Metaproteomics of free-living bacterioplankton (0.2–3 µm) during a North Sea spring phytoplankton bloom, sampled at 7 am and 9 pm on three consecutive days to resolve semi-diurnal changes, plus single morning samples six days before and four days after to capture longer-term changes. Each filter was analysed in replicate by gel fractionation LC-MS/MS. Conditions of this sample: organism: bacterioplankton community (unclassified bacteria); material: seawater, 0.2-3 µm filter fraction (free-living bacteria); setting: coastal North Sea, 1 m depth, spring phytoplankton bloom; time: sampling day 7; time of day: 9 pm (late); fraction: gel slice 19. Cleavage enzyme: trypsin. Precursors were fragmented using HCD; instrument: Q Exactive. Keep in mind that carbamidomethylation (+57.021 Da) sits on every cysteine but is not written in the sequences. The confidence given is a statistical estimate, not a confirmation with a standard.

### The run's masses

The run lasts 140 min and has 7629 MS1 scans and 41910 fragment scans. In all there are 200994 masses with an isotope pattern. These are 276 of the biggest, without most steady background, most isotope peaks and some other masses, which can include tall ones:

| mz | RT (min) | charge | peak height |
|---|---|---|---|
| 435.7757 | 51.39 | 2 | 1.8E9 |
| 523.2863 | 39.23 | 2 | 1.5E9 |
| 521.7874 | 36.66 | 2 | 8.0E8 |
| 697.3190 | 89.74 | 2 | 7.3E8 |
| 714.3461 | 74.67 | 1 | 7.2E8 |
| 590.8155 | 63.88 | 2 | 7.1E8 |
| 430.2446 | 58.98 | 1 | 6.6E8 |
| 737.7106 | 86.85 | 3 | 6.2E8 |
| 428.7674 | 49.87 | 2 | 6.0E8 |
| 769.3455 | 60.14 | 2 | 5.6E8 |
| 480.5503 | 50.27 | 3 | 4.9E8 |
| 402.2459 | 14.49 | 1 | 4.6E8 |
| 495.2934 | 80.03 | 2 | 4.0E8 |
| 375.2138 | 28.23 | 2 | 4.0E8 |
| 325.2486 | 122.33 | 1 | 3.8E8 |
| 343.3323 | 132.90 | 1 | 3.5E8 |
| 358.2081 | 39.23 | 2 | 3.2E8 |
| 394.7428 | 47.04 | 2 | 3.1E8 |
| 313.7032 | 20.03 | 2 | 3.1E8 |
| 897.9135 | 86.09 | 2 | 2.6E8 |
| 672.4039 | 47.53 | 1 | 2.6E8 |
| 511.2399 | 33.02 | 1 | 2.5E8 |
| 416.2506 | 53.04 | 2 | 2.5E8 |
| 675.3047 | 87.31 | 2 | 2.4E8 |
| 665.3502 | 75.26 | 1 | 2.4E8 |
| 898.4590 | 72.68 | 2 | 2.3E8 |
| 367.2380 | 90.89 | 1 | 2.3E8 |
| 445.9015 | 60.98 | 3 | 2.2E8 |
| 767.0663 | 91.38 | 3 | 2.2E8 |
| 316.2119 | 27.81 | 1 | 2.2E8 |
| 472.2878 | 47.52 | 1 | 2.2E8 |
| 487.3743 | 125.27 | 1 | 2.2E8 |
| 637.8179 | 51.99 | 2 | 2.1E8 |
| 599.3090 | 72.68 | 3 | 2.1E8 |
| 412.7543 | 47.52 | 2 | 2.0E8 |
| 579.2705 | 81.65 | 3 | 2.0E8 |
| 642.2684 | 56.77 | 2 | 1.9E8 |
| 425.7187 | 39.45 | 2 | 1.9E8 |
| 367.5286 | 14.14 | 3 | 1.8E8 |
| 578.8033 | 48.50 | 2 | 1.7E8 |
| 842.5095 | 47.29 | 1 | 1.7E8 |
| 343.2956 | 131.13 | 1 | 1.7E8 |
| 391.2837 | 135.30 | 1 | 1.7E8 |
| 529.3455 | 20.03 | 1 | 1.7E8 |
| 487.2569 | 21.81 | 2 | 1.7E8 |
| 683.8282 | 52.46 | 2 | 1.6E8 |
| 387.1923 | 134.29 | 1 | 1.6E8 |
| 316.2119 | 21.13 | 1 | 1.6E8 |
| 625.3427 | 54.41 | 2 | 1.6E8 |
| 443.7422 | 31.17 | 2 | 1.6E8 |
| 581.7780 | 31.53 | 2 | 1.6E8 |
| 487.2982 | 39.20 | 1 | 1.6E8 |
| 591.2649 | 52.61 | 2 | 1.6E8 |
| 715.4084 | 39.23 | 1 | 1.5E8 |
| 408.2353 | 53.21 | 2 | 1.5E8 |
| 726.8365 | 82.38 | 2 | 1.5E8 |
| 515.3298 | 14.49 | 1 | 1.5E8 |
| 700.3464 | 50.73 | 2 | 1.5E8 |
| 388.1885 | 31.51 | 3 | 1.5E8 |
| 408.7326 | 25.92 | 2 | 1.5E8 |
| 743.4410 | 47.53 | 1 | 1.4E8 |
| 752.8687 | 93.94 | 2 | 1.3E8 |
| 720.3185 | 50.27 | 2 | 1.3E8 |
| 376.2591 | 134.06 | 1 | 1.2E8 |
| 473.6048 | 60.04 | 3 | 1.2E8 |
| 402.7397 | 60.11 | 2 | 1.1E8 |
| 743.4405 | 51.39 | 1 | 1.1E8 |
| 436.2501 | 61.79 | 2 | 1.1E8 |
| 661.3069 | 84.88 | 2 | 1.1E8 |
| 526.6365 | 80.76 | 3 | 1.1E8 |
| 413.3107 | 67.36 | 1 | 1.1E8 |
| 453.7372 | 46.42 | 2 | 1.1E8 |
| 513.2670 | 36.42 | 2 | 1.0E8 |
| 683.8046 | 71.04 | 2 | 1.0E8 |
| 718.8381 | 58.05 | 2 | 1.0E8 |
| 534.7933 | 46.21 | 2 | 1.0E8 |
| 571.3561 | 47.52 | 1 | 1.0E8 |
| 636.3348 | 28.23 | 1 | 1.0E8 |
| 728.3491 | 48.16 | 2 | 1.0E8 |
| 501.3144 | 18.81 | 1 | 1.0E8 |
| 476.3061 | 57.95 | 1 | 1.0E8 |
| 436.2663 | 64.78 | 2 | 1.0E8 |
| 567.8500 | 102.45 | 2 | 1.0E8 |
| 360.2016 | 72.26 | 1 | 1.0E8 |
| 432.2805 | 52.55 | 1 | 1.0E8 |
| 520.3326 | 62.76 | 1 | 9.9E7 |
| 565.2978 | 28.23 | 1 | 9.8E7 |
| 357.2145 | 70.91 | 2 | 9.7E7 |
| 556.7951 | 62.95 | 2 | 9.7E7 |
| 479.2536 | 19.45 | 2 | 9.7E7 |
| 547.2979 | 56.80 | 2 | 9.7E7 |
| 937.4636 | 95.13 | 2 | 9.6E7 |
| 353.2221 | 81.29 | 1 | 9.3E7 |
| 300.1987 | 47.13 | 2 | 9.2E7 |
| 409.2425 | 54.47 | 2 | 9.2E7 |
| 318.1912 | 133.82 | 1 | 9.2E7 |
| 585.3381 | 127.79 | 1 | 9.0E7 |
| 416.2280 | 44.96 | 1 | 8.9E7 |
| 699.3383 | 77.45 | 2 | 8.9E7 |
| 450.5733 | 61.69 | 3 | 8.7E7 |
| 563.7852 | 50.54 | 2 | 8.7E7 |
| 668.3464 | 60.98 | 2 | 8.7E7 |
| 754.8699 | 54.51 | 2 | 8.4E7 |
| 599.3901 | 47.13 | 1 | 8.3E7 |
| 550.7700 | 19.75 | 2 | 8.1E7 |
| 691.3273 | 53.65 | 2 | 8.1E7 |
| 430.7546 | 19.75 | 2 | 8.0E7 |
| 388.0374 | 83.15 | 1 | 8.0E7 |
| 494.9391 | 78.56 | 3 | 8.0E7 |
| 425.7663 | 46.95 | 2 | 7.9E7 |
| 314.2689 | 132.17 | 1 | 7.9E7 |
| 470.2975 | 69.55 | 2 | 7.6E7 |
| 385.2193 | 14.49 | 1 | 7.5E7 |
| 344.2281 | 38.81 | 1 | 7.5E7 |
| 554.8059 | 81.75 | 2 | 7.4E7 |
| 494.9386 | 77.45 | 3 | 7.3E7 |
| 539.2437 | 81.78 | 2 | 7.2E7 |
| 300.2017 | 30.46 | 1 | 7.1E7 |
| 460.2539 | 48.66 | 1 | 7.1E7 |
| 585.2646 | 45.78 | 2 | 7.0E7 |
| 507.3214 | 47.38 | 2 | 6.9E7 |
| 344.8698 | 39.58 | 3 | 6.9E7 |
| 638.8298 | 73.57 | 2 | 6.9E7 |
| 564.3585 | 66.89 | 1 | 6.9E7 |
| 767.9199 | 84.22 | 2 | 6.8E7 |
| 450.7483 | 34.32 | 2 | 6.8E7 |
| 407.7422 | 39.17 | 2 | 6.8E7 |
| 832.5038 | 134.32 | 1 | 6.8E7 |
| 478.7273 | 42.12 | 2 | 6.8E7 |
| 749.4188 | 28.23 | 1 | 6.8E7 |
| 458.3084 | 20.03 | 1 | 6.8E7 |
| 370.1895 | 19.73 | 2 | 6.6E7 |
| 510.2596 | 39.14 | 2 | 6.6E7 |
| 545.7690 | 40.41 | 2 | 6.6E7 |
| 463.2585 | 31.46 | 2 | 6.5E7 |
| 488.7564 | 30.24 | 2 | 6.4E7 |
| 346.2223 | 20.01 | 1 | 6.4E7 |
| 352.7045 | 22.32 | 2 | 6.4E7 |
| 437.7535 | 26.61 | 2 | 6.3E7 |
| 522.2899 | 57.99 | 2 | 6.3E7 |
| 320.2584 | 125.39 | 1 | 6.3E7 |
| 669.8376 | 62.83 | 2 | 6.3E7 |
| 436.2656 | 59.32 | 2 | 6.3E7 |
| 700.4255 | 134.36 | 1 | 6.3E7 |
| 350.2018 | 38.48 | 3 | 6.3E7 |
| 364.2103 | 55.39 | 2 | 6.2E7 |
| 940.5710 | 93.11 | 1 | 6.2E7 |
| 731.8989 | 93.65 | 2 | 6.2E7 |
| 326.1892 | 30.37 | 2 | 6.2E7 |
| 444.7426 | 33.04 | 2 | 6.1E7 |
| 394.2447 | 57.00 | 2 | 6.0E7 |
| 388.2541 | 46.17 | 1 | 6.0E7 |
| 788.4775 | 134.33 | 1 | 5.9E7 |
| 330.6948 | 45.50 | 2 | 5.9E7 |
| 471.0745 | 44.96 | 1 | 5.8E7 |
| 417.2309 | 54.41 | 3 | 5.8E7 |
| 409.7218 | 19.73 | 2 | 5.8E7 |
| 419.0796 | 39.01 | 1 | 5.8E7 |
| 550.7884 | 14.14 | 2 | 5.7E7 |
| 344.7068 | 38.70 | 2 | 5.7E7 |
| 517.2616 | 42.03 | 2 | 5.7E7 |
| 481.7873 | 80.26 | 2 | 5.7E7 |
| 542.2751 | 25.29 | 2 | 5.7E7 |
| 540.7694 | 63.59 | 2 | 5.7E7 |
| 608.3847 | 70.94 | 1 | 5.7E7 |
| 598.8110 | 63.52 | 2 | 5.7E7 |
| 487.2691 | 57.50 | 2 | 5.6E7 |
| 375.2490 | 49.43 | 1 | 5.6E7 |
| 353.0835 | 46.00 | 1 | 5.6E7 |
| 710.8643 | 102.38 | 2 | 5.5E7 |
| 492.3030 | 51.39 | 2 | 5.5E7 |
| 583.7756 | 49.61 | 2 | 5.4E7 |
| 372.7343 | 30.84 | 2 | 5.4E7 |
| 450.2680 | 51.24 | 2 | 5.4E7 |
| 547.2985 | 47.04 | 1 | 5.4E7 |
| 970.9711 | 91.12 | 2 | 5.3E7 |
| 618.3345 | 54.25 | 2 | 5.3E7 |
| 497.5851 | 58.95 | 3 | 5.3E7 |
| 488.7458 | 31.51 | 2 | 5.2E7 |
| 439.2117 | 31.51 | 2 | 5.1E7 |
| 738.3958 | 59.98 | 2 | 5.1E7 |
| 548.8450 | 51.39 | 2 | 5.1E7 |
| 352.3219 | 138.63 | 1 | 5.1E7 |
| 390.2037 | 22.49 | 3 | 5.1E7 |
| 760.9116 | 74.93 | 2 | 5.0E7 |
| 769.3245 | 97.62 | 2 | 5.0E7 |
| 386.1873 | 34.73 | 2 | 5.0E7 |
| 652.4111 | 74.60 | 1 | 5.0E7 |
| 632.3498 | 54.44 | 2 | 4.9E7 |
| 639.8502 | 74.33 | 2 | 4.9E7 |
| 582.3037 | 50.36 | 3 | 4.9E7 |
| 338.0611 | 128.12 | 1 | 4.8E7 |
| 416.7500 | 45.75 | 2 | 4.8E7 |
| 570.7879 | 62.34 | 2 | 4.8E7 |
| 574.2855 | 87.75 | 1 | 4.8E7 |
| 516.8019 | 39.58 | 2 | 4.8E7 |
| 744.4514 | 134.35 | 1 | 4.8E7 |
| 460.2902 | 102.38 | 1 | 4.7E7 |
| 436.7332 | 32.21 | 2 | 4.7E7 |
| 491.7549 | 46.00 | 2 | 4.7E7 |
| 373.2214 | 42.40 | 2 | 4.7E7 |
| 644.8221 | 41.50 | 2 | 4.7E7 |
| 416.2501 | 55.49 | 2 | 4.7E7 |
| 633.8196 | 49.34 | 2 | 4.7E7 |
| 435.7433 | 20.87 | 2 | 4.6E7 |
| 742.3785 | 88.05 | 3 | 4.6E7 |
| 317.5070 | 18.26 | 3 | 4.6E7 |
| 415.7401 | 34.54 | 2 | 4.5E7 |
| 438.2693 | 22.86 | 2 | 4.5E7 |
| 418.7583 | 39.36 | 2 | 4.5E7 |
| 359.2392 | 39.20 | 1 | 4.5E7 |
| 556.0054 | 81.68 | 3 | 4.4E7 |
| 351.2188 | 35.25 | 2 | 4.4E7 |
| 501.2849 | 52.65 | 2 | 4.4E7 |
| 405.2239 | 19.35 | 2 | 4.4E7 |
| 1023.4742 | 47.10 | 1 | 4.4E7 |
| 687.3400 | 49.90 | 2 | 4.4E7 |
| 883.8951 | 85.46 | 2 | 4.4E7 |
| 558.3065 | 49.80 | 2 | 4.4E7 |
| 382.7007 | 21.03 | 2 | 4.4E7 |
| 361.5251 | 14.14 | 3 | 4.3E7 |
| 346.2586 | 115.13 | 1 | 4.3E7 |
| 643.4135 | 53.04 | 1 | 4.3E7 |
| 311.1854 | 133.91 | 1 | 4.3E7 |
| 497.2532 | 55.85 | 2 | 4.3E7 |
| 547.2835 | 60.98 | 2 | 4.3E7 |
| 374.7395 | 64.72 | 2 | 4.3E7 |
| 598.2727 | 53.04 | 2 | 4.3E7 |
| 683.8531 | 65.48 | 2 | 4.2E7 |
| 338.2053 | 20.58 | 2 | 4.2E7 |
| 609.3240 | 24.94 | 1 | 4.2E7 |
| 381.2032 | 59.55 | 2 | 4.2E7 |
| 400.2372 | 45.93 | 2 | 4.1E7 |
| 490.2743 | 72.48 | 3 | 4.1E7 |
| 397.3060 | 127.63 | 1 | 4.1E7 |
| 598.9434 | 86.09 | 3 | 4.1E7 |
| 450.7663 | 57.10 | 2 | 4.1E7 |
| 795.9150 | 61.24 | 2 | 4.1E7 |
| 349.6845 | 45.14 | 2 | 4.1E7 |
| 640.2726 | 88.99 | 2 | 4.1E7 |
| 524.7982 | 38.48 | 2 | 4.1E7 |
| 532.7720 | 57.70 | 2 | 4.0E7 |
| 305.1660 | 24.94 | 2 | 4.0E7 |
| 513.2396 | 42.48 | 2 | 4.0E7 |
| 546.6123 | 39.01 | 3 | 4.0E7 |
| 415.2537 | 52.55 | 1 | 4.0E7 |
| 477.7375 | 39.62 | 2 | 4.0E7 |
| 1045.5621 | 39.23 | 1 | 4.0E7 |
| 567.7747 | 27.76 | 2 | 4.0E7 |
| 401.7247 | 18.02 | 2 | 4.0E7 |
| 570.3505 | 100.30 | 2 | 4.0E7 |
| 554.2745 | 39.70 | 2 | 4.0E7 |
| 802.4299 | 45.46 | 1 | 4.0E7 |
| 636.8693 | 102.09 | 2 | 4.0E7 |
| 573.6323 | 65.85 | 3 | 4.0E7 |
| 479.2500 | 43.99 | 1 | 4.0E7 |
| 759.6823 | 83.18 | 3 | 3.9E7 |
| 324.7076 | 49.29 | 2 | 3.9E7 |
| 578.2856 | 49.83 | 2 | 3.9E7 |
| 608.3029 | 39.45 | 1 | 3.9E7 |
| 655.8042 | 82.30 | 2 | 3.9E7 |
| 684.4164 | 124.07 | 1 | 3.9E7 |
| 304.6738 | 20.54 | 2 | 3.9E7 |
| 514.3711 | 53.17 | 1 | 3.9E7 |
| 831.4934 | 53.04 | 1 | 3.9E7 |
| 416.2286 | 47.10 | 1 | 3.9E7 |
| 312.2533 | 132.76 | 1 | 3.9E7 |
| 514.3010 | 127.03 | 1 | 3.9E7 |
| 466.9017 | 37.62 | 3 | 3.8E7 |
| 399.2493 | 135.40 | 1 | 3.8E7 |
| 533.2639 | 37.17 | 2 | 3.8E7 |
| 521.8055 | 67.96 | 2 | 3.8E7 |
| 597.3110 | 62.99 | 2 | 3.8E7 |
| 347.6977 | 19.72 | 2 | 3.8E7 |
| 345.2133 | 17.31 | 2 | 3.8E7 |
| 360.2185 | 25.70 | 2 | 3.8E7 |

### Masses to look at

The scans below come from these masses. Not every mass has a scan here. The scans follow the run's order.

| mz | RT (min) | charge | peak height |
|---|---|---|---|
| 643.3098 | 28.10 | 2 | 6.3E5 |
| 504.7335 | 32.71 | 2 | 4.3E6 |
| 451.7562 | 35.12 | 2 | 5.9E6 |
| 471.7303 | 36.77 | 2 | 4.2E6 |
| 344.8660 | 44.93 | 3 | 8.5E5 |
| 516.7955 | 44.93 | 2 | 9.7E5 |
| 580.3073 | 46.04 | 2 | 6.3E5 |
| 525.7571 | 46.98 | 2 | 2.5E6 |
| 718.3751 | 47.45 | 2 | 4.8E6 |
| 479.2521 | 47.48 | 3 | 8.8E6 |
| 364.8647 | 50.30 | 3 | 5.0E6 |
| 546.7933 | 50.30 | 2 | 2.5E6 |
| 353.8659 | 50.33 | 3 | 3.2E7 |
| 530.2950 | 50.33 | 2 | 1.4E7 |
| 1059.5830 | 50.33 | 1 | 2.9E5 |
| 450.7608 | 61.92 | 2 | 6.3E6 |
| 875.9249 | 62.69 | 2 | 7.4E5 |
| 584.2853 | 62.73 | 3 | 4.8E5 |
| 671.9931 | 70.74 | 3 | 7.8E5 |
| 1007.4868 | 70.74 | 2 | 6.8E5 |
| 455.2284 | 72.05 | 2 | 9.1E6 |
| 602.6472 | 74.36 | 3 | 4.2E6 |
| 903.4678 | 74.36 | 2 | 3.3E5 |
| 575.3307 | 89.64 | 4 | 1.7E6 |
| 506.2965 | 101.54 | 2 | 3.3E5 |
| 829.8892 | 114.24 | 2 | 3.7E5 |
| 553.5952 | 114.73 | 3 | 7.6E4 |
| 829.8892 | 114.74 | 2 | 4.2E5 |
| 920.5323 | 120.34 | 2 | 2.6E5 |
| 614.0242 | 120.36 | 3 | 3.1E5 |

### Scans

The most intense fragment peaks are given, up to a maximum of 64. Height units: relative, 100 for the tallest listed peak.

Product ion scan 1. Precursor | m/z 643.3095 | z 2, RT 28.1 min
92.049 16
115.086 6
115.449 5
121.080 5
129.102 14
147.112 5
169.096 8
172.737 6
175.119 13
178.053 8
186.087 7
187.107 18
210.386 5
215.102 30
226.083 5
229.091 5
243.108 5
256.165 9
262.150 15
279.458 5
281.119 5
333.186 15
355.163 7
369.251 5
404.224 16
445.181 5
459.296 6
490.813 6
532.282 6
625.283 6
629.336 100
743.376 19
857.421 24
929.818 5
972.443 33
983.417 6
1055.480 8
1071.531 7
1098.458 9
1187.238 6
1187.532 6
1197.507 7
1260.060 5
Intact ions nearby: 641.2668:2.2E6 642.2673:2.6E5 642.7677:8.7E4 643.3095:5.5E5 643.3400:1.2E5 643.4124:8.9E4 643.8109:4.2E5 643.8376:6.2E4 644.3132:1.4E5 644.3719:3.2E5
Identified fragments:
175.119	y(1)
262.150	y(2)
333.186	y(3)
404.224	y(4)
532.282	y(5)
629.336	y(6)
743.376	y(7)
857.421	y(8)
972.443	y(9)
215.102	b(2)
187.107	a(2)
229.091	int(NN)
Suggested sequence: VDVDNNPQAASR
Estimated confidence: 99%

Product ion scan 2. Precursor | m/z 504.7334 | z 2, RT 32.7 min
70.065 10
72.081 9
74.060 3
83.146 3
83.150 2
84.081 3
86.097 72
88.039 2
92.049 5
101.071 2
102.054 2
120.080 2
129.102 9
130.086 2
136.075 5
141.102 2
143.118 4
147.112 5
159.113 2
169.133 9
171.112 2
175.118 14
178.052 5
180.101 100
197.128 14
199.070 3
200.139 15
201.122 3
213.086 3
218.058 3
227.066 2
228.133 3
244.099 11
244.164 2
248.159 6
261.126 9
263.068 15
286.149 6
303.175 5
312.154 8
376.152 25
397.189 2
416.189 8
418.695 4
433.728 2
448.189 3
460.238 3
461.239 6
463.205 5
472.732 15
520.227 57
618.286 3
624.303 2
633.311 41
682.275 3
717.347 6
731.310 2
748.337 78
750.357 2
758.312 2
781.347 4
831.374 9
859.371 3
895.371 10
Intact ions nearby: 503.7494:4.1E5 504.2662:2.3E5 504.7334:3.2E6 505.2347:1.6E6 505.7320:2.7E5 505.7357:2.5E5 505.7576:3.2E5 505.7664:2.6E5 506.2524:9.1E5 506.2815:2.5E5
Identified fragments:
175.118	y(1)
303.175	y(2)
463.205	y(3)
520.227	y(4)
633.311	y(5)
748.337	y(6)
895.371	y(7)
448.189	y(7)++
261.126	b(2)
376.152	b(3)
286.149	y(2)-NH3
731.310	y(6)-NH3
831.374	y(7)-CH4SO
416.189	y(7)-CH4SO++
197.128	b(2)-CH4SO
312.154	b(3)-CH4SO
472.732	precursor-CH4SO++
143.118	int(IG-CO)
171.112	int(IG)
218.058	int(GC)
263.068	int(M(+15.99)D)
86.097	immonium L/I
88.039	immonium D
101.071	immonium Q
Suggested sequence: LM(+15.99)DIGCQR
Estimated confidence: 99%

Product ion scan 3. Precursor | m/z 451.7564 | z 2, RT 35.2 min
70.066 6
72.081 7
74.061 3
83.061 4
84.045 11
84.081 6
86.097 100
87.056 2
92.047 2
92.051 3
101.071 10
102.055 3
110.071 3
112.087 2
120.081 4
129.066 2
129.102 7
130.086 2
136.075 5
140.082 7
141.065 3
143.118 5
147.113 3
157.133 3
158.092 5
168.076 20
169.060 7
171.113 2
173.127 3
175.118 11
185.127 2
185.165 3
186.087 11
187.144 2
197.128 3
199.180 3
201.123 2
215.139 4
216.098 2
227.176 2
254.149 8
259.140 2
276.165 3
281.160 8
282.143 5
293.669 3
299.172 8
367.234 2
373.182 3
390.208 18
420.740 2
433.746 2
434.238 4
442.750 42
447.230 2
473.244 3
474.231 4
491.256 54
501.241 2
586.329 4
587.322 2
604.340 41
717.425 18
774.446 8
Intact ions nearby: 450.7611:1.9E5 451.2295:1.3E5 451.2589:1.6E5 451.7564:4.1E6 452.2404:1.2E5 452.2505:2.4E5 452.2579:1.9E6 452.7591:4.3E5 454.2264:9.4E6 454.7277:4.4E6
Identified fragments:
175.118	y(1)
276.165	y(2)
390.208	y(3)
491.256	y(4)
604.340	y(5)
717.425	y(6)
774.446	y(7)
186.087	b(2)
299.172	b(3)
259.140	y(2)-NH3
373.182	y(3)-NH3
473.244	y(4)-H2O
474.231	y(4)-NH3
586.329	y(5)-H2O
293.669	y(5)-H2O++
168.076	b(2)-H2O
169.060	b(2)-NH3
281.160	b(3)-H2O
282.143	b(3)-NH3
101.071	a(1)
158.092	a(2)
442.750	precursor-H2O++
143.118	int(GI-CO)
171.113	int(GI)
187.144	int(LT-CO)
197.128	int(LT-H2O)
199.180	int(IL-CO)
215.139	int(LT)
216.098	int(TN)
227.176	int(IL)
74.061	immonium T
84.045	immonium Q-NH3
86.097	immonium L/I
87.056	immonium N
112.087	immonium R-NH3
Suggested sequence: QGILTNTR
Estimated confidence: 99%

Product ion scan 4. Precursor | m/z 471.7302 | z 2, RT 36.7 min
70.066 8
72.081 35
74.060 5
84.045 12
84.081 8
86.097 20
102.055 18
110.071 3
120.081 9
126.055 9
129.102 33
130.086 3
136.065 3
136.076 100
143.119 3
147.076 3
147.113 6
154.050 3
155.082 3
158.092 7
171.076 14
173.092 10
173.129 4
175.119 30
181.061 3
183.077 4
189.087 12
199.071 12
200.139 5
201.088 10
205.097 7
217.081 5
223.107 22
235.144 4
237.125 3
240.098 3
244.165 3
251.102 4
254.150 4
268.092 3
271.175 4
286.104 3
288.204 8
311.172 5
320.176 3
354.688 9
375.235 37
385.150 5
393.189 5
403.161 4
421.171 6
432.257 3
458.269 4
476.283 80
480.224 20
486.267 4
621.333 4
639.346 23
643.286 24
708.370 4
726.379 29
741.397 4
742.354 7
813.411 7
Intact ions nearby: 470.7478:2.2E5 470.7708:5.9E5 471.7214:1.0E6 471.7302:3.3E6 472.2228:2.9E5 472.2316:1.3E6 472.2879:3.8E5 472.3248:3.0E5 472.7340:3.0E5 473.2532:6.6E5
Identified fragments:
175.119	y(1)
288.204	y(2)
375.235	y(3)
476.283	y(4)
639.346	y(5)
320.176	y(5)++
726.379	y(6)
813.411	y(7)
217.081	b(2)
158.092	y(1)-NH3
271.175	y(2)-NH3
458.269	y(4)-H2O
621.333	y(5)-H2O
311.172	y(5)-H2O++
708.370	y(6)-H2O
354.688	y(6)-H2O++
199.071	b(2)-H2O
286.104	b(3)-H2O
102.055	a(1)
189.087	a(2)
223.107	int(SY-CO)
251.102	int(SY)
74.060	immonium T
84.045	immonium E-H2O
86.097	immonium L/I
136.076	immonium Y
Suggested sequence: ESSYTSLR
Estimated confidence: 99%

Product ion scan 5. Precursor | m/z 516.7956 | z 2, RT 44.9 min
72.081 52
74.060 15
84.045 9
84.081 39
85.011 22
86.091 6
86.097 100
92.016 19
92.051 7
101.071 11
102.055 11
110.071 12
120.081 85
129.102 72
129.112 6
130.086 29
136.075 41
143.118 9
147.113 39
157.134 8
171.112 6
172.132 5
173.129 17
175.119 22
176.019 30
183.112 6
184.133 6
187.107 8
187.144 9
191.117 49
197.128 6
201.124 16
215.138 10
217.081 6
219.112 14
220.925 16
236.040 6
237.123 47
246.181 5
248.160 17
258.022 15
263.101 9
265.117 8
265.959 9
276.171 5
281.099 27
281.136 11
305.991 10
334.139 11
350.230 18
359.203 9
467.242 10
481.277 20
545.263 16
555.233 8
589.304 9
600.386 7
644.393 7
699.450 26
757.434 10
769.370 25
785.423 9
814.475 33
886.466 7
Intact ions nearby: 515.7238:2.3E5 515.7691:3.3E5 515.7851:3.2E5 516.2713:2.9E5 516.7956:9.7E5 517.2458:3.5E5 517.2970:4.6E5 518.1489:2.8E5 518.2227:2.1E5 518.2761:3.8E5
Identified fragments:
147.113	y(1)
248.160	y(2)
600.386	y(5)
699.450	y(6)
350.230	y(6)++
814.475	y(7)
481.277	y(8)++
219.112	b(2)
334.139	b(3)
589.304	b(5)
785.423	b(7)
129.102	y(1)-H2O
130.086	y(1)-NH3
191.117	a(2)
757.434	a(7)
72.081	immonium V
74.060	immonium T
84.081	immonium K-NH3
120.081	immonium F
129.112	immonium R
Suggested sequence: AFDVRPVTK
Estimated confidence: 99%

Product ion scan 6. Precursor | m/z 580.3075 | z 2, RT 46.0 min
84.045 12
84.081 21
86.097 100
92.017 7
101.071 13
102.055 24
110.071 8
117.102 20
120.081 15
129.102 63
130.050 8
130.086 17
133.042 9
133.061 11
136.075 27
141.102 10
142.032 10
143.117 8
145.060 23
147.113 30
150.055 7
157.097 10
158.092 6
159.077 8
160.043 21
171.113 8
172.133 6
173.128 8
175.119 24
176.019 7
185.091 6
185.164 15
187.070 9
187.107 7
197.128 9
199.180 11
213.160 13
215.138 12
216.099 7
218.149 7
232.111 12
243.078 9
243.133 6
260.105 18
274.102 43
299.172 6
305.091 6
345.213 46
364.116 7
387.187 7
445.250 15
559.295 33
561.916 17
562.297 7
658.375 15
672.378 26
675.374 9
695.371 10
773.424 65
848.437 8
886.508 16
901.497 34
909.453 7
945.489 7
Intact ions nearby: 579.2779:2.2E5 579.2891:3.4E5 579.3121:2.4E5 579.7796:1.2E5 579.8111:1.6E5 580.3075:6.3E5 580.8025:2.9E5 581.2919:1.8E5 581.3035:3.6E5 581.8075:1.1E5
Identified fragments:
175.119	y(1)
445.250	y(5)
559.295	y(6)
672.378	y(7)
773.424	y(8)
886.508	y(9)
145.060	b(2)
274.102	b(3)
387.187	b(4)
158.092	y(1)-NH3
84.045	immonium E-H2O
86.097	immonium L/I
102.055	immonium E
Suggested sequence: SGEITLNGAAAR
Estimated confidence: 99%

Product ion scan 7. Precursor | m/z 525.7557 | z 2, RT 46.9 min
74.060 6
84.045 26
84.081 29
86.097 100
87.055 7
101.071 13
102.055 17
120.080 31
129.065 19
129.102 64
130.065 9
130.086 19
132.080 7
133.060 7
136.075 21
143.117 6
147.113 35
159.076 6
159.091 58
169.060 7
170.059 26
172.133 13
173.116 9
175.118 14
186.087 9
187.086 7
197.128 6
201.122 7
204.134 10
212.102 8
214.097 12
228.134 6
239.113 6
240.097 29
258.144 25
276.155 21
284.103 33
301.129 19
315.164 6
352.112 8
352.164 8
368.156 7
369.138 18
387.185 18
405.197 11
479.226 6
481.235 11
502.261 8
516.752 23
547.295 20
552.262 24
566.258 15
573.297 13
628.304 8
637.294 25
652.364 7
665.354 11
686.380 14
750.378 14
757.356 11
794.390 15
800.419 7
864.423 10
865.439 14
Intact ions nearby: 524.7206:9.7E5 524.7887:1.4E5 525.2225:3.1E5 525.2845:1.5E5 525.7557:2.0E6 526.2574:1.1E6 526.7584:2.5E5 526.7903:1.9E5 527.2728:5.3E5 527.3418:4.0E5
Identified fragments:
147.113	y(1)
204.134	y(2)
479.226	y(4)
566.258	y(5)
637.294	y(6)
750.378	y(7)
864.423	y(8)
301.129	b(2)
129.102	y(1)-H2O
130.086	y(1)-NH3
315.164	y(3)-NH3
502.261	y(5)-CH4SO
573.297	y(6)-CH4SO
686.380	y(7)-CH4SO
800.419	y(8)-CH4SO
284.103	b(2)-NH3
516.752	precursor-H2O++
84.045	immonium Q-NH3
84.081	immonium K-NH3
86.097	immonium L/I
87.055	immonium N
101.071	immonium Q
159.091	immonium W
Suggested sequence: WNLASM(+15.99)QGK
Estimated confidence: 99%

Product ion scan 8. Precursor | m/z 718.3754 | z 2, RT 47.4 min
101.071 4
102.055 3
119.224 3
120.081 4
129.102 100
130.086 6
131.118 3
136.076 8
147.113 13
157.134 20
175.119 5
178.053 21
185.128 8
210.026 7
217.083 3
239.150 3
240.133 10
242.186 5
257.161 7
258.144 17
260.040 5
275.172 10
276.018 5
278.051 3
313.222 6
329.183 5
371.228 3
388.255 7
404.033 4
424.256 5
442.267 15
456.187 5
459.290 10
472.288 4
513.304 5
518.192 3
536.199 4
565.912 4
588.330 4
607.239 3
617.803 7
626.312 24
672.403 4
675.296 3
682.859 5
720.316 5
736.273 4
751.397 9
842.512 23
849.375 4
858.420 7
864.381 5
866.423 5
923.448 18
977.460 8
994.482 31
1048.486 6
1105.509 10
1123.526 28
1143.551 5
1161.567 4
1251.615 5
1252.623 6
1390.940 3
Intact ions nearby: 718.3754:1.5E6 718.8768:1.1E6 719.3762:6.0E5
Identified fragments:
147.113	y(1)
275.172	y(2)
388.255	y(3)
459.290	y(4)
588.330	y(5)
751.397	y(6)
866.423	y(7)
923.448	y(8)
994.482	y(9)
1123.526	y(10)
1251.615	y(11)
626.312	y(11)++
682.859	y(12)++
185.128	b(2)
313.222	b(3)
442.267	b(4)
513.304	b(5)
977.460	b(9)
1048.486	b(10)
1161.567	b(11)
129.102	y(1)-H2O
130.086	y(1)-NH3
257.161	y(2)-H2O
258.144	y(2)-NH3
371.228	y(3)-NH3
1105.509	y(10)-H2O
617.803	y(11)-NH3++
424.256	b(4)-H2O
1143.551	b(11)-H2O
157.134	a(2)
242.186	int(LK)
329.183	int(KEA)
101.071	immonium Q
102.055	immonium E
136.076	immonium Y
1252.623	y(11) M+1
Suggested sequence: ALKEAGDYEALQK
Estimated confidence: 99%

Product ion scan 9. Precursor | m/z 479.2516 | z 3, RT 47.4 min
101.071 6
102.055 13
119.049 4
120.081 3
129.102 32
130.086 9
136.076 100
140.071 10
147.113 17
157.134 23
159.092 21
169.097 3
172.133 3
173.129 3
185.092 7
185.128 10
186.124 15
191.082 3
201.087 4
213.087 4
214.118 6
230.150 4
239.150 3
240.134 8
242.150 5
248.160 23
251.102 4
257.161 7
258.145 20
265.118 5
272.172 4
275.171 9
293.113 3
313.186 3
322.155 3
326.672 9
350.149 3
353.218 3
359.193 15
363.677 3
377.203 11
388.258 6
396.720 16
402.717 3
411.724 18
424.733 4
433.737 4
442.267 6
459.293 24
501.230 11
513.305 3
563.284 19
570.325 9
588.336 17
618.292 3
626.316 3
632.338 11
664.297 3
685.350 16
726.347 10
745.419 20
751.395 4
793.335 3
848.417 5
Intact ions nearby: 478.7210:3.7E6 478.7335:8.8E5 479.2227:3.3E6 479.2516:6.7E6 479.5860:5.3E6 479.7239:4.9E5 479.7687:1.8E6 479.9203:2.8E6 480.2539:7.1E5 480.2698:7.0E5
The same neutral mass as scan 8, in a different charge state and at about the same time. Shared peaks include scan 8's b(5), y(1), y(2), y(3), y(4), y(5), y(6) and y(11)++.
Identified fragments:
147.113	y(1)
275.171	y(2)
388.258	y(3)
459.293	y(4)
230.150	y(4)++
588.336	y(5)
751.395	y(6)
626.316	y(11)++
185.128	b(2)
442.267	b(4)
513.305	b(5)
570.325	b(6)
685.350	b(7)
848.417	b(8)
129.102	y(1)-H2O
130.086	y(1)-NH3
257.161	y(2)-H2O
258.145	y(2)-NH3
157.134	a(2)
201.087	int(EA)
242.150	int(LQ)
265.118	int(YE-CO)
293.113	int(YE)
313.186	int(ALQ)
101.071	immonium Q
102.055	immonium E
136.076	immonium Y
Suggested sequence: ALKEAGDYEALQK
Estimated confidence: 99%

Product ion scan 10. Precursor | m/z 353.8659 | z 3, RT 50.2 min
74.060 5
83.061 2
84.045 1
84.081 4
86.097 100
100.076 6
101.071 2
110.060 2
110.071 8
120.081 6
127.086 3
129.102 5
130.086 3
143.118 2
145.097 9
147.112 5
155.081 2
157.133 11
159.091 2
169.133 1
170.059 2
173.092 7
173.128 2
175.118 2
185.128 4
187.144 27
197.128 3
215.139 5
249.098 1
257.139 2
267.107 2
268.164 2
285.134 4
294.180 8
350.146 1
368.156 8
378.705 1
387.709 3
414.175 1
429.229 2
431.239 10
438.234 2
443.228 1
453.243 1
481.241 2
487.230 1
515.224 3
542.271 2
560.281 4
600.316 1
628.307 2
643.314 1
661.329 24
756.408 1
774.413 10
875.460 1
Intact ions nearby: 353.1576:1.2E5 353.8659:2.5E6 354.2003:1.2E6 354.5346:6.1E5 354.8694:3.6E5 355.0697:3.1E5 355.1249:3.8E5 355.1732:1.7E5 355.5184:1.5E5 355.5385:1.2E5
Identified fragments:
147.112	y(1)
74.060	y(1)++
294.180	y(2)
431.239	y(3)
560.281	y(4)
661.329	y(5)
774.413	y(6)
387.709	y(6)++
875.460	y(7)
438.234	y(7)++
185.128	b(2)
129.102	y(1)-H2O
130.086	y(1)-NH3
542.271	y(4)-H2O
643.314	y(5)-H2O
756.408	y(6)-H2O
378.705	y(6)-H2O++
429.229	y(7)-H2O++
268.164	b(3)-H2O
157.133	a(2)
145.097	int(AT-CO)
155.081	int(AT-H2O)
173.092	int(AT)
187.144	int(TL-CO)
197.128	int(TL-H2O)
215.139	int(TL)
249.098	int(EH-H2O)
257.139	int(HF-CO)
267.107	int(EH)
285.134	int(HF)
350.146	int(TEH-H2O)
368.156	int(TEH)
414.175	int(EHF)
481.241	int(LTEH)
515.224	int(TEHF)
84.045	immonium E-H2O
84.081	immonium K-NH3
86.097	immonium L/I
110.071	immonium H
120.081	immonium F
Suggested sequence: IATLTEHFK
Estimated confidence: 99%

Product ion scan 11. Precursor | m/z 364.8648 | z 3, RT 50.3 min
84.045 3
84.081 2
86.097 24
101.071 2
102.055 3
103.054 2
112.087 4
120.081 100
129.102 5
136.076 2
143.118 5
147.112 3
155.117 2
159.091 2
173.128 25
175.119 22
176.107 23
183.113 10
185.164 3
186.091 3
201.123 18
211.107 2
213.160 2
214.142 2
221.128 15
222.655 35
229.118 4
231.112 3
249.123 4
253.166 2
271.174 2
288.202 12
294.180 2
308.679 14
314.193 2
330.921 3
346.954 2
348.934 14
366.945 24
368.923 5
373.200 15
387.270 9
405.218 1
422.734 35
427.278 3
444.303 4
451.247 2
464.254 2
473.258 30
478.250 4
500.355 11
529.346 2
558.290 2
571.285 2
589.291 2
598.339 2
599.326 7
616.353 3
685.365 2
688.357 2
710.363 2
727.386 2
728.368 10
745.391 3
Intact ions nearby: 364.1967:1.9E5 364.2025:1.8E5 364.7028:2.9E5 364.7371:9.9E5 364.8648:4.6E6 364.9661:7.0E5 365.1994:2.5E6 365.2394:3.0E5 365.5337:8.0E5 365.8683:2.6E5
Identified fragments:
175.119	y(1)
444.303	y(3)
222.655	y(3)++
616.353	y(5)
308.679	y(5)++
745.391	y(6)
373.200	y(6)++
422.734	y(7)++
473.258	y(8)++
249.123	b(2)
314.193	y(2)-NH3
427.278	y(3)-NH3
214.142	y(3)-NH3++
598.339	y(5)-H2O
599.326	y(5)-NH3
727.386	y(6)-H2O
728.368	y(6)-NH3
464.254	y(8)-H2O++
231.112	b(2)-H2O
221.128	a(2)
173.128	int(TV-CO)
183.113	int(TV-H2O)
201.123	int(TV)
211.107	int(VE-H2O)
229.118	int(VE)
84.045	immonium E-H2O
86.097	immonium L/I
102.055	immonium E
112.087	immonium R-NH3
120.081	immonium F
Suggested sequence: FTVEGDLRR
Estimated confidence: 99%

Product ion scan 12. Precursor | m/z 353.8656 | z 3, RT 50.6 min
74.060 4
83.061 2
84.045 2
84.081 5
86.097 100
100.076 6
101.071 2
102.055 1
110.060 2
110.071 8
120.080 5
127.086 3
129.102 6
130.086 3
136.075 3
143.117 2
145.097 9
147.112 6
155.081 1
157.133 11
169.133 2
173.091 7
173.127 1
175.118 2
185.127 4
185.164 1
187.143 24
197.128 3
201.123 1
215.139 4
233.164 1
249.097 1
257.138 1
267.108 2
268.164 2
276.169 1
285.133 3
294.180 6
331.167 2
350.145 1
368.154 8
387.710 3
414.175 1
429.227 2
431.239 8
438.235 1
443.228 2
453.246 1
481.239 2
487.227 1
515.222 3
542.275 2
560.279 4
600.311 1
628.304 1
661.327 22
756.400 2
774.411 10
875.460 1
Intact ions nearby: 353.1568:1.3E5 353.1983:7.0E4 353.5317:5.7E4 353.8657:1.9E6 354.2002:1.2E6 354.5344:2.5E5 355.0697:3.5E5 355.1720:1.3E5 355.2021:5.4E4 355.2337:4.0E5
Same precursor as scan 10 and at about the same time. Shared peaks include that scan's y(2), y(3), y(4), y(5), y(6), y(6)++, y(7) and y(7)++.
Identified fragments:
147.112	y(1)
74.060	y(1)++
294.180	y(2)
431.239	y(3)
560.279	y(4)
661.327	y(5)
331.167	y(5)++
774.411	y(6)
387.710	y(6)++
875.460	y(7)
438.235	y(7)++
185.127	b(2)
129.102	y(1)-H2O
130.086	y(1)-NH3
276.169	y(2)-H2O
542.275	y(4)-H2O
756.400	y(6)-H2O
429.227	y(7)-H2O++
268.164	b(3)-H2O
157.133	a(2)
145.097	int(AT-CO)
155.081	int(AT-H2O)
173.091	int(AT)
187.143	int(TL-CO)
197.128	int(TL-H2O)
215.139	int(TL)
249.097	int(EH-H2O)
257.138	int(HF-CO)
267.108	int(EH)
285.133	int(HF)
350.145	int(TEH-H2O)
368.154	int(TEH)
414.175	int(EHF)
481.239	int(LTEH)
515.222	int(TEHF)
84.045	immonium E-H2O
84.081	immonium K-NH3
86.097	immonium L/I
102.055	immonium E
110.071	immonium H
120.080	immonium F
Suggested sequence: IATLTEHFK
Estimated confidence: 99%

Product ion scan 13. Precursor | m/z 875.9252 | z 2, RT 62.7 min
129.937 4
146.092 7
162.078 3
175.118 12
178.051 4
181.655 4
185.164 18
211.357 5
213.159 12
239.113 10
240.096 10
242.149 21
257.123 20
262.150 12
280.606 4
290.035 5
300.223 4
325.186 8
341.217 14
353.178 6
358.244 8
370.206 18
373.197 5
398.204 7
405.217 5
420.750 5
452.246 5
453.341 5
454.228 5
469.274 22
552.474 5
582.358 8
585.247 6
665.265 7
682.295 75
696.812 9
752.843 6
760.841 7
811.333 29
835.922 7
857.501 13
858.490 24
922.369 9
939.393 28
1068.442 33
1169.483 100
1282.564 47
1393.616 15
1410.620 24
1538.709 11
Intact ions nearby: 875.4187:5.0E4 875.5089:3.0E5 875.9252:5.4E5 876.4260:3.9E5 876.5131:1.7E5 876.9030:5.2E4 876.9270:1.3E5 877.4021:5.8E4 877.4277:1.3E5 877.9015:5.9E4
Identified fragments:
175.118	y(1)
262.150	y(2)
585.247	y(4)
682.295	y(5)
811.333	y(6)
939.393	y(7)
1068.442	y(8)
1169.483	y(9)
1282.564	y(10)
1410.620	y(11)
213.159	b(2)
341.217	b(3)
469.274	b(4)
582.358	b(5)
665.265	y(5)-NH3
922.369	y(7)-NH3
696.812	y(11)-H2O++
760.841	y(12)-H2O++
452.246	b(4)-NH3
185.164	a(2)
242.149	int(LQ)
257.123	int(QQ)
370.206	int(LQQ)
Suggested sequence: VLQQLTEQEPCYSR
Estimated confidence: 99%

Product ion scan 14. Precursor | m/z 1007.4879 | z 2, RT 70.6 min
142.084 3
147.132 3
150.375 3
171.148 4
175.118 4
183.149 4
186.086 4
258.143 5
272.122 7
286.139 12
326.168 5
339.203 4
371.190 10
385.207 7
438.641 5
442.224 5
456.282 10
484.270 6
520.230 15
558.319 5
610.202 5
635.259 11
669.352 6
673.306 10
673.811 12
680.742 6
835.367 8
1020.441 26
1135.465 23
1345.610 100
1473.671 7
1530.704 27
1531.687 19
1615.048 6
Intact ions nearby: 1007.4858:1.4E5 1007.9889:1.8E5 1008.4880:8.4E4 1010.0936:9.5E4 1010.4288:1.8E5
Identified fragments:
175.118	y(1)
520.230	y(4)
635.259	y(5)
835.367	y(7)
1020.441	y(10)
1135.465	y(11)
1345.610	y(13)
673.306	y(13)++
1473.671	y(14)
1530.704	y(15)
371.190	b(4)
484.270	b(5)
669.352	b(7)
171.148	a(2)
456.282	a(5)
186.086	int(GQ)
272.122	int(VDG)
286.139	int(DGI)
326.168	int(PID)
339.203	int(QPI)
385.207	int(VDGI)
673.811	y(13)++ M+1
Suggested sequence: VVDGIGQPIDGGASLDNCAR
Estimated confidence: 99%

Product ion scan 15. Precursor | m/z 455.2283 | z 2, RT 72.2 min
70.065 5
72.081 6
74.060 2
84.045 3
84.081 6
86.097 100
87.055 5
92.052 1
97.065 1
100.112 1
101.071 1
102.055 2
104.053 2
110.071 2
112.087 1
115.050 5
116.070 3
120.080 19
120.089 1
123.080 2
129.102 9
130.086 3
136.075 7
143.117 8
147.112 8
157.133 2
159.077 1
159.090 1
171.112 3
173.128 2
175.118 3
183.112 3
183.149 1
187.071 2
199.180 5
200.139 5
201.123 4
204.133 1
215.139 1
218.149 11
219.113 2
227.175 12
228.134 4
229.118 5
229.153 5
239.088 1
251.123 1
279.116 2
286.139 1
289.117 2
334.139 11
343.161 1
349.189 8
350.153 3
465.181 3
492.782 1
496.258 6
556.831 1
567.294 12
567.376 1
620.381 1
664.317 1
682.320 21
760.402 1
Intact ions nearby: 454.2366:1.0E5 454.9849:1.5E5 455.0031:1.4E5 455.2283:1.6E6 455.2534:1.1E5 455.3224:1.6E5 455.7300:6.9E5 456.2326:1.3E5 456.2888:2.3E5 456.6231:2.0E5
Identified fragments: no assignments
Suggested sequence: no peptide assigned

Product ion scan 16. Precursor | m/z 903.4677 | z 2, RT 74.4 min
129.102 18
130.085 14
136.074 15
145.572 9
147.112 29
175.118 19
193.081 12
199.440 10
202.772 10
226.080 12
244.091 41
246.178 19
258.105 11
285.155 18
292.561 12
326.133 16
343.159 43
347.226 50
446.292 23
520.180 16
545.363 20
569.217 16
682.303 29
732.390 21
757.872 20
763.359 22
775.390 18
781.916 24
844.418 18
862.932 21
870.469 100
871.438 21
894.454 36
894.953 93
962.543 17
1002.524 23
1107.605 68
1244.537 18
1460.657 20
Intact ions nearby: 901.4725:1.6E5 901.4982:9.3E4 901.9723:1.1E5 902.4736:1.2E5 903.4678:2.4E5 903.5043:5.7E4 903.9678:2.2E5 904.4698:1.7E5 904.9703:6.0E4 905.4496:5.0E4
Identified fragments:
147.112	y(1)
246.178	y(2)
347.226	y(3)
446.292	y(4)
545.363	y(5)
1107.605	y(10)
732.390	y(13)++
781.916	y(14)++
244.091	b(2)
343.159	b(3)
129.102	y(1)-H2O
130.085	y(1)-NH3
226.080	b(2)-H2O
326.133	b(3)-NH3
569.217	b(5)-NH3
682.303	b(6)-NH3
1244.537	b(11)-NH3
894.454	precursor-H2O++
894.953	precursor-NH3++
285.155	int(NLG)
Suggested sequence: QDVENLGFKDDVVTVK
Estimated confidence: 99%

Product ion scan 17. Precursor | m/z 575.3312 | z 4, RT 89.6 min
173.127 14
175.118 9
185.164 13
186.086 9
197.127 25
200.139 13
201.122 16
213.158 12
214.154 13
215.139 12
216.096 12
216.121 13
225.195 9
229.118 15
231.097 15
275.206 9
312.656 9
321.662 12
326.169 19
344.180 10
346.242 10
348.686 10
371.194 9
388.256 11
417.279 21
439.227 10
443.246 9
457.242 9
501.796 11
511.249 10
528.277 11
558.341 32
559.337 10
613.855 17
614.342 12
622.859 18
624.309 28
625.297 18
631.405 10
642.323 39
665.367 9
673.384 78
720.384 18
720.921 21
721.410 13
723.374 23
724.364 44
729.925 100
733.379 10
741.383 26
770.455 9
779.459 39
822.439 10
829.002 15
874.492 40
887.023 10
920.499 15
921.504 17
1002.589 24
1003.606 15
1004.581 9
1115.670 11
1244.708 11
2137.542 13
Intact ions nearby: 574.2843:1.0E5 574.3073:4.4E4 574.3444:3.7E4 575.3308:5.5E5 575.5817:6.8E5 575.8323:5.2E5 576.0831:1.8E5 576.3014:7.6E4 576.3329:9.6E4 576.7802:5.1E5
Identified fragments:
275.206	y(2)
346.242	y(3)
417.279	y(4)
874.492	y(8)
1002.589	y(9)
501.796	y(9)++
1115.670	y(10)
558.341	y(10)++
1244.708	y(11)
622.859	y(11)++
673.384	y(12)++
729.925	y(13)++
779.459	y(14)++
829.002	y(15)++
457.242	b(4)
528.277	b(5)
642.323	b(6)
741.383	b(7)
613.855	y(11)-H2O++
614.342	y(11)-NH3++
720.921	y(13)-H2O++
721.410	y(13)-NH3++
770.455	y(14)-H2O++
439.227	b(4)-H2O
511.249	b(5)-NH3
624.309	b(6)-H2O
625.297	b(6)-NH3
723.374	b(7)-H2O
724.364	b(7)-NH3
822.439	b(8)-H2O
214.154	a(2)
173.127	int(LS-CO)
185.164	int(VI-CO)
186.086	int(AN)
197.127	int(IT-H2O)
200.139	int(AK)
201.122	int(LS)
213.158	int(VI)
215.139	int(IT)
216.096	int(SQ)
231.097	int(TE)
326.169	int(ITE-H2O)
344.180	int(ITE)
443.246	int(VITE)
Suggested sequence: QLSQANVVITEIKNE(+14.02)TVAAKK
Estimated confidence: 50%

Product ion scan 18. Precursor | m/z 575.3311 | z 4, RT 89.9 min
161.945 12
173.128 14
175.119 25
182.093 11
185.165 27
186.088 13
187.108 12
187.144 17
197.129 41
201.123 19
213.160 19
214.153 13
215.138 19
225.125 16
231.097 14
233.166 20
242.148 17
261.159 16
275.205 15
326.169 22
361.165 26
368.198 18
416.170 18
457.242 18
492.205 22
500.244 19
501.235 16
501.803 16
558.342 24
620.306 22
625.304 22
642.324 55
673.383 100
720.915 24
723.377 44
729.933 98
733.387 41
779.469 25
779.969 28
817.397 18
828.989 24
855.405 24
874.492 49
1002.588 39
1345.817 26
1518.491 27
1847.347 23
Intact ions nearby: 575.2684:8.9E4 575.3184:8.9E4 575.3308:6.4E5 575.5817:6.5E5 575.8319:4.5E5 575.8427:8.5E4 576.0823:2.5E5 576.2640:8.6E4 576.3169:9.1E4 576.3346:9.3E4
Identified fragments:
275.205	y(2)
874.492	y(8)
1002.588	y(9)
501.803	y(9)++
558.342	y(10)++
673.383	y(12)++
729.933	y(13)++
779.469	y(14)++
828.989	y(15)++
242.148	b(2)
457.242	b(4)
642.324	b(6)
720.915	y(13)-H2O++
225.125	b(2)-NH3
625.304	b(6)-NH3
723.377	b(7)-H2O
214.153	a(2)
173.128	int(LS-CO)
185.165	int(VI-CO)
186.088	int(AN)
187.144	int(IT-CO)
197.129	int(IT-H2O)
201.123	int(LS)
213.160	int(VI)
215.138	int(IT)
231.097	int(TE)
779.969	y(14)++ M+1
Suggested sequence: QLSQANVVITEIKNE(+14.02)TVAAKK
Estimated confidence: 75%

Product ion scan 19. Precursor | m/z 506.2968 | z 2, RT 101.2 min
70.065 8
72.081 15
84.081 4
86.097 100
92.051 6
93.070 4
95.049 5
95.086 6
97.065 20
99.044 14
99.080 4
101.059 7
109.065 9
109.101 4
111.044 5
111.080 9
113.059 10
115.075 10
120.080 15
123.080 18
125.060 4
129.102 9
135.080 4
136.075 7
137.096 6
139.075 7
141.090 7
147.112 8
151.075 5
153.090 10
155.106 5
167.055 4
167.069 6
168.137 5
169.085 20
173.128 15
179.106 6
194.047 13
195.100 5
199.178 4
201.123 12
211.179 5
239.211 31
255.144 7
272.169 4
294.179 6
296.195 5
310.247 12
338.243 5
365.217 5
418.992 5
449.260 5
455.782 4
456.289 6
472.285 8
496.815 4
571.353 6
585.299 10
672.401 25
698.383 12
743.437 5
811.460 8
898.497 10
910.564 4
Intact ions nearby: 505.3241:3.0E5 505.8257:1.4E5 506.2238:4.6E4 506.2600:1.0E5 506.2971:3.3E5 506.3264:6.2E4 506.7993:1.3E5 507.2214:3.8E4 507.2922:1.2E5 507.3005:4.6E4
Identified fragments:
147.112	y(1)
294.179	y(2)
365.217	y(3)
585.299	y(5)
698.383	y(6)
811.460	y(7)
898.497	y(8)
201.123	b(2)
129.102	y(1)-H2O
296.195	b(3)-H2O
173.128	a(2)
84.081	immonium K-NH3
86.097	immonium L/I
120.080	immonium F
136.075	immonium Y
Suggested sequence: ISILGYAFK
Estimated confidence: 95%

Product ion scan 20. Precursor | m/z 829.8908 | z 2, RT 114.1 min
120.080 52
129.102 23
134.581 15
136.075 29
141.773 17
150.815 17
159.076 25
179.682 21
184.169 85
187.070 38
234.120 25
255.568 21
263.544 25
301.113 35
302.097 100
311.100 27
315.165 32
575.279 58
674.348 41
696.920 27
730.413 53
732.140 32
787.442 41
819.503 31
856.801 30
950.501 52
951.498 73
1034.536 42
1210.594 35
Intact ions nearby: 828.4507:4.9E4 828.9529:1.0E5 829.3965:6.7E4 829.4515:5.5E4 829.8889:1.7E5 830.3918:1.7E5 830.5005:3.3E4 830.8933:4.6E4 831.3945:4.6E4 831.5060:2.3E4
Identified fragments:
575.279	y(5)
674.348	y(6)
787.442	y(7)
950.501	y(8)
1210.594	y(10)
187.070	b(2)
302.097	b(3)
129.102	y(1)-H2O
315.165	y(3)-NH3
159.076	a(2)
120.080	immonium F
136.075	immonium Y
Suggested sequence: DADFLM(+15.99)YLVNEQGK
Estimated confidence: 99%

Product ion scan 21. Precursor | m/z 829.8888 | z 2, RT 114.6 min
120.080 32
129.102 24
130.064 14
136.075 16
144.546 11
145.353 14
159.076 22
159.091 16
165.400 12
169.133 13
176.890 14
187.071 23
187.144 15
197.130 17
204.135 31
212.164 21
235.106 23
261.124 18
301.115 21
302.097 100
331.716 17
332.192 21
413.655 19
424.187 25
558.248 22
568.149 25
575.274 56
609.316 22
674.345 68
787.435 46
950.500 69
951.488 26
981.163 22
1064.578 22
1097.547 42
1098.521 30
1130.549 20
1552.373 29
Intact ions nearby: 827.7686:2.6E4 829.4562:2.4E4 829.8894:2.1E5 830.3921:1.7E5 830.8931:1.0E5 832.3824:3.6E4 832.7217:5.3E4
The same precursor as scan 20 and at about the same time. Shared peaks include scan 20's b(2), b(3), y(5), y(6), y(7) and y(8).
Identified fragments:
204.135	y(2)
332.192	y(3)
575.274	y(5)
674.345	y(6)
787.435	y(7)
950.500	y(8)
1097.547	y(9)
187.071	b(2)
302.097	b(3)
129.102	y(1)-H2O
558.248	y(5)-NH3
159.076	a(2)
261.124	int(LM(+15.99))
424.187	int(LM(+15.99)Y)
120.080	immonium F
136.075	immonium Y
Suggested sequence: DADFLM(+15.99)YLVNEQGK
Estimated confidence: 99%

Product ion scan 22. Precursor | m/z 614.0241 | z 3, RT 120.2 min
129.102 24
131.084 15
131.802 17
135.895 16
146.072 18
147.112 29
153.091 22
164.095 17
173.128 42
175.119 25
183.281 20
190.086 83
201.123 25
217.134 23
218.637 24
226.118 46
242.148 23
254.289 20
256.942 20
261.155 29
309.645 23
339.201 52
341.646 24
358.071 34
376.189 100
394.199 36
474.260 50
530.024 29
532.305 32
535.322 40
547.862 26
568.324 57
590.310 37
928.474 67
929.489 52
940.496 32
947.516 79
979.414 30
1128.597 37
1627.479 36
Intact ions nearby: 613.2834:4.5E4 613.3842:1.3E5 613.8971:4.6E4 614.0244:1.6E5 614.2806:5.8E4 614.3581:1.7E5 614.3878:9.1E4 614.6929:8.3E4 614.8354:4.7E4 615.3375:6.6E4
Identified fragments:
147.112	y(1)
261.155	y(2)
131.084	y(2)++
590.310	y(5)
947.516	y(8)
474.260	y(8)++
242.148	b(3)
339.201	b(4)
129.102	y(1)-H2O
226.118	int(PAG)
Suggested sequence: AAVPAGLITVPFLESINK
Estimated confidence: 90%

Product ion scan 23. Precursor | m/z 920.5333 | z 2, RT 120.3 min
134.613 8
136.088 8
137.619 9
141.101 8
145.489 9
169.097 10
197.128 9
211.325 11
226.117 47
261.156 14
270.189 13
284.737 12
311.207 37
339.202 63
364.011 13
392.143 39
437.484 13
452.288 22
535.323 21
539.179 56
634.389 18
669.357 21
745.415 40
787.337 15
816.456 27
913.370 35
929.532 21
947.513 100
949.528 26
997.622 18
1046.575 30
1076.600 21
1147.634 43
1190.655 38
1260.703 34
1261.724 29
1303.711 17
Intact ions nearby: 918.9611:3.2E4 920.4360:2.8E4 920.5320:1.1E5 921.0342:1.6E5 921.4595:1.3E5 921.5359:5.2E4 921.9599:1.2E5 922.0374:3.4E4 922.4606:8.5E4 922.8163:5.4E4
The same neutral mass as scan 22, at another charge and at about the same time. The peaks in common include that scan's b(4), y(2) and y(8).
Identified fragments:
261.156	y(2)
947.513	y(8)
1046.575	y(9)
1147.634	y(10)
1260.703	y(11)
339.202	b(4)
311.207	a(4)
226.117	int(PAG)
452.288	int(PAGLI)
Suggested sequence: AAVPAGLITVPFLESINK
Estimated confidence: 85%

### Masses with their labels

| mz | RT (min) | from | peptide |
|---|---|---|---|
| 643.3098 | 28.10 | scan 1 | VDVDNNPQAASR |
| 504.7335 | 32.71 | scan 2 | LM(+15.99)DIGCQR |
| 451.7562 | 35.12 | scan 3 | QGILTNTR |
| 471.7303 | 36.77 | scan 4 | ESSYTSLR |
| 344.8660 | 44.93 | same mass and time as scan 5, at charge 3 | AFDVRPVTK |
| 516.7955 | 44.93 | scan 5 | AFDVRPVTK |
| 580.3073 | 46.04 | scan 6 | SGEITLNGAAAR |
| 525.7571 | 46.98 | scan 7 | WNLASM(+15.99)QGK |
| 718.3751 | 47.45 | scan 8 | ALKEAGDYEALQK |
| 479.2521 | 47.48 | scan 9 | ALKEAGDYEALQK |
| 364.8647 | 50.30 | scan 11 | FTVEGDLRR |
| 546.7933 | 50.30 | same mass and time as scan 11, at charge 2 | FTVEGDLRR |
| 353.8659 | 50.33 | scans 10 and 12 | IATLTEHFK |
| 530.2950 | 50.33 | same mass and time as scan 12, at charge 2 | IATLTEHFK |
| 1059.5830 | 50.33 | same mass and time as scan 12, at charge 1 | IATLTEHFK |
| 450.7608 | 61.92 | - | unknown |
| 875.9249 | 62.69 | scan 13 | VLQQLTEQEPCYSR |
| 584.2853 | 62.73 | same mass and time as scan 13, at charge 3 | VLQQLTEQEPCYSR |
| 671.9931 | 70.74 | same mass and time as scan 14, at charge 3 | VVDGIGQPIDGGASLDNCAR |
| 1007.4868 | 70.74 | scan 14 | VVDGIGQPIDGGASLDNCAR |
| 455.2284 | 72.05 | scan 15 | unknown |
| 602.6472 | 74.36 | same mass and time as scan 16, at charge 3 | QDVENLGFKDDVVTVK |
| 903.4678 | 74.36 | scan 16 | QDVENLGFKDDVVTVK |
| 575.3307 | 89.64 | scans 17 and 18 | QLSQANVVITEIKNE(+14.02)TVAAKK (uncertain) |
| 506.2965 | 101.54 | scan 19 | ISILGYAFK |
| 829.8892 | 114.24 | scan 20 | DADFLM(+15.99)YLVNEQGK |
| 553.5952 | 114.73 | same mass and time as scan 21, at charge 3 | DADFLM(+15.99)YLVNEQGK |
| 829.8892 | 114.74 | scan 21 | DADFLM(+15.99)YLVNEQGK |
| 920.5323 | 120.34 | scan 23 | AAVPAGLITVPFLESINK |
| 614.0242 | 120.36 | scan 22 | AAVPAGLITVPFLESINK |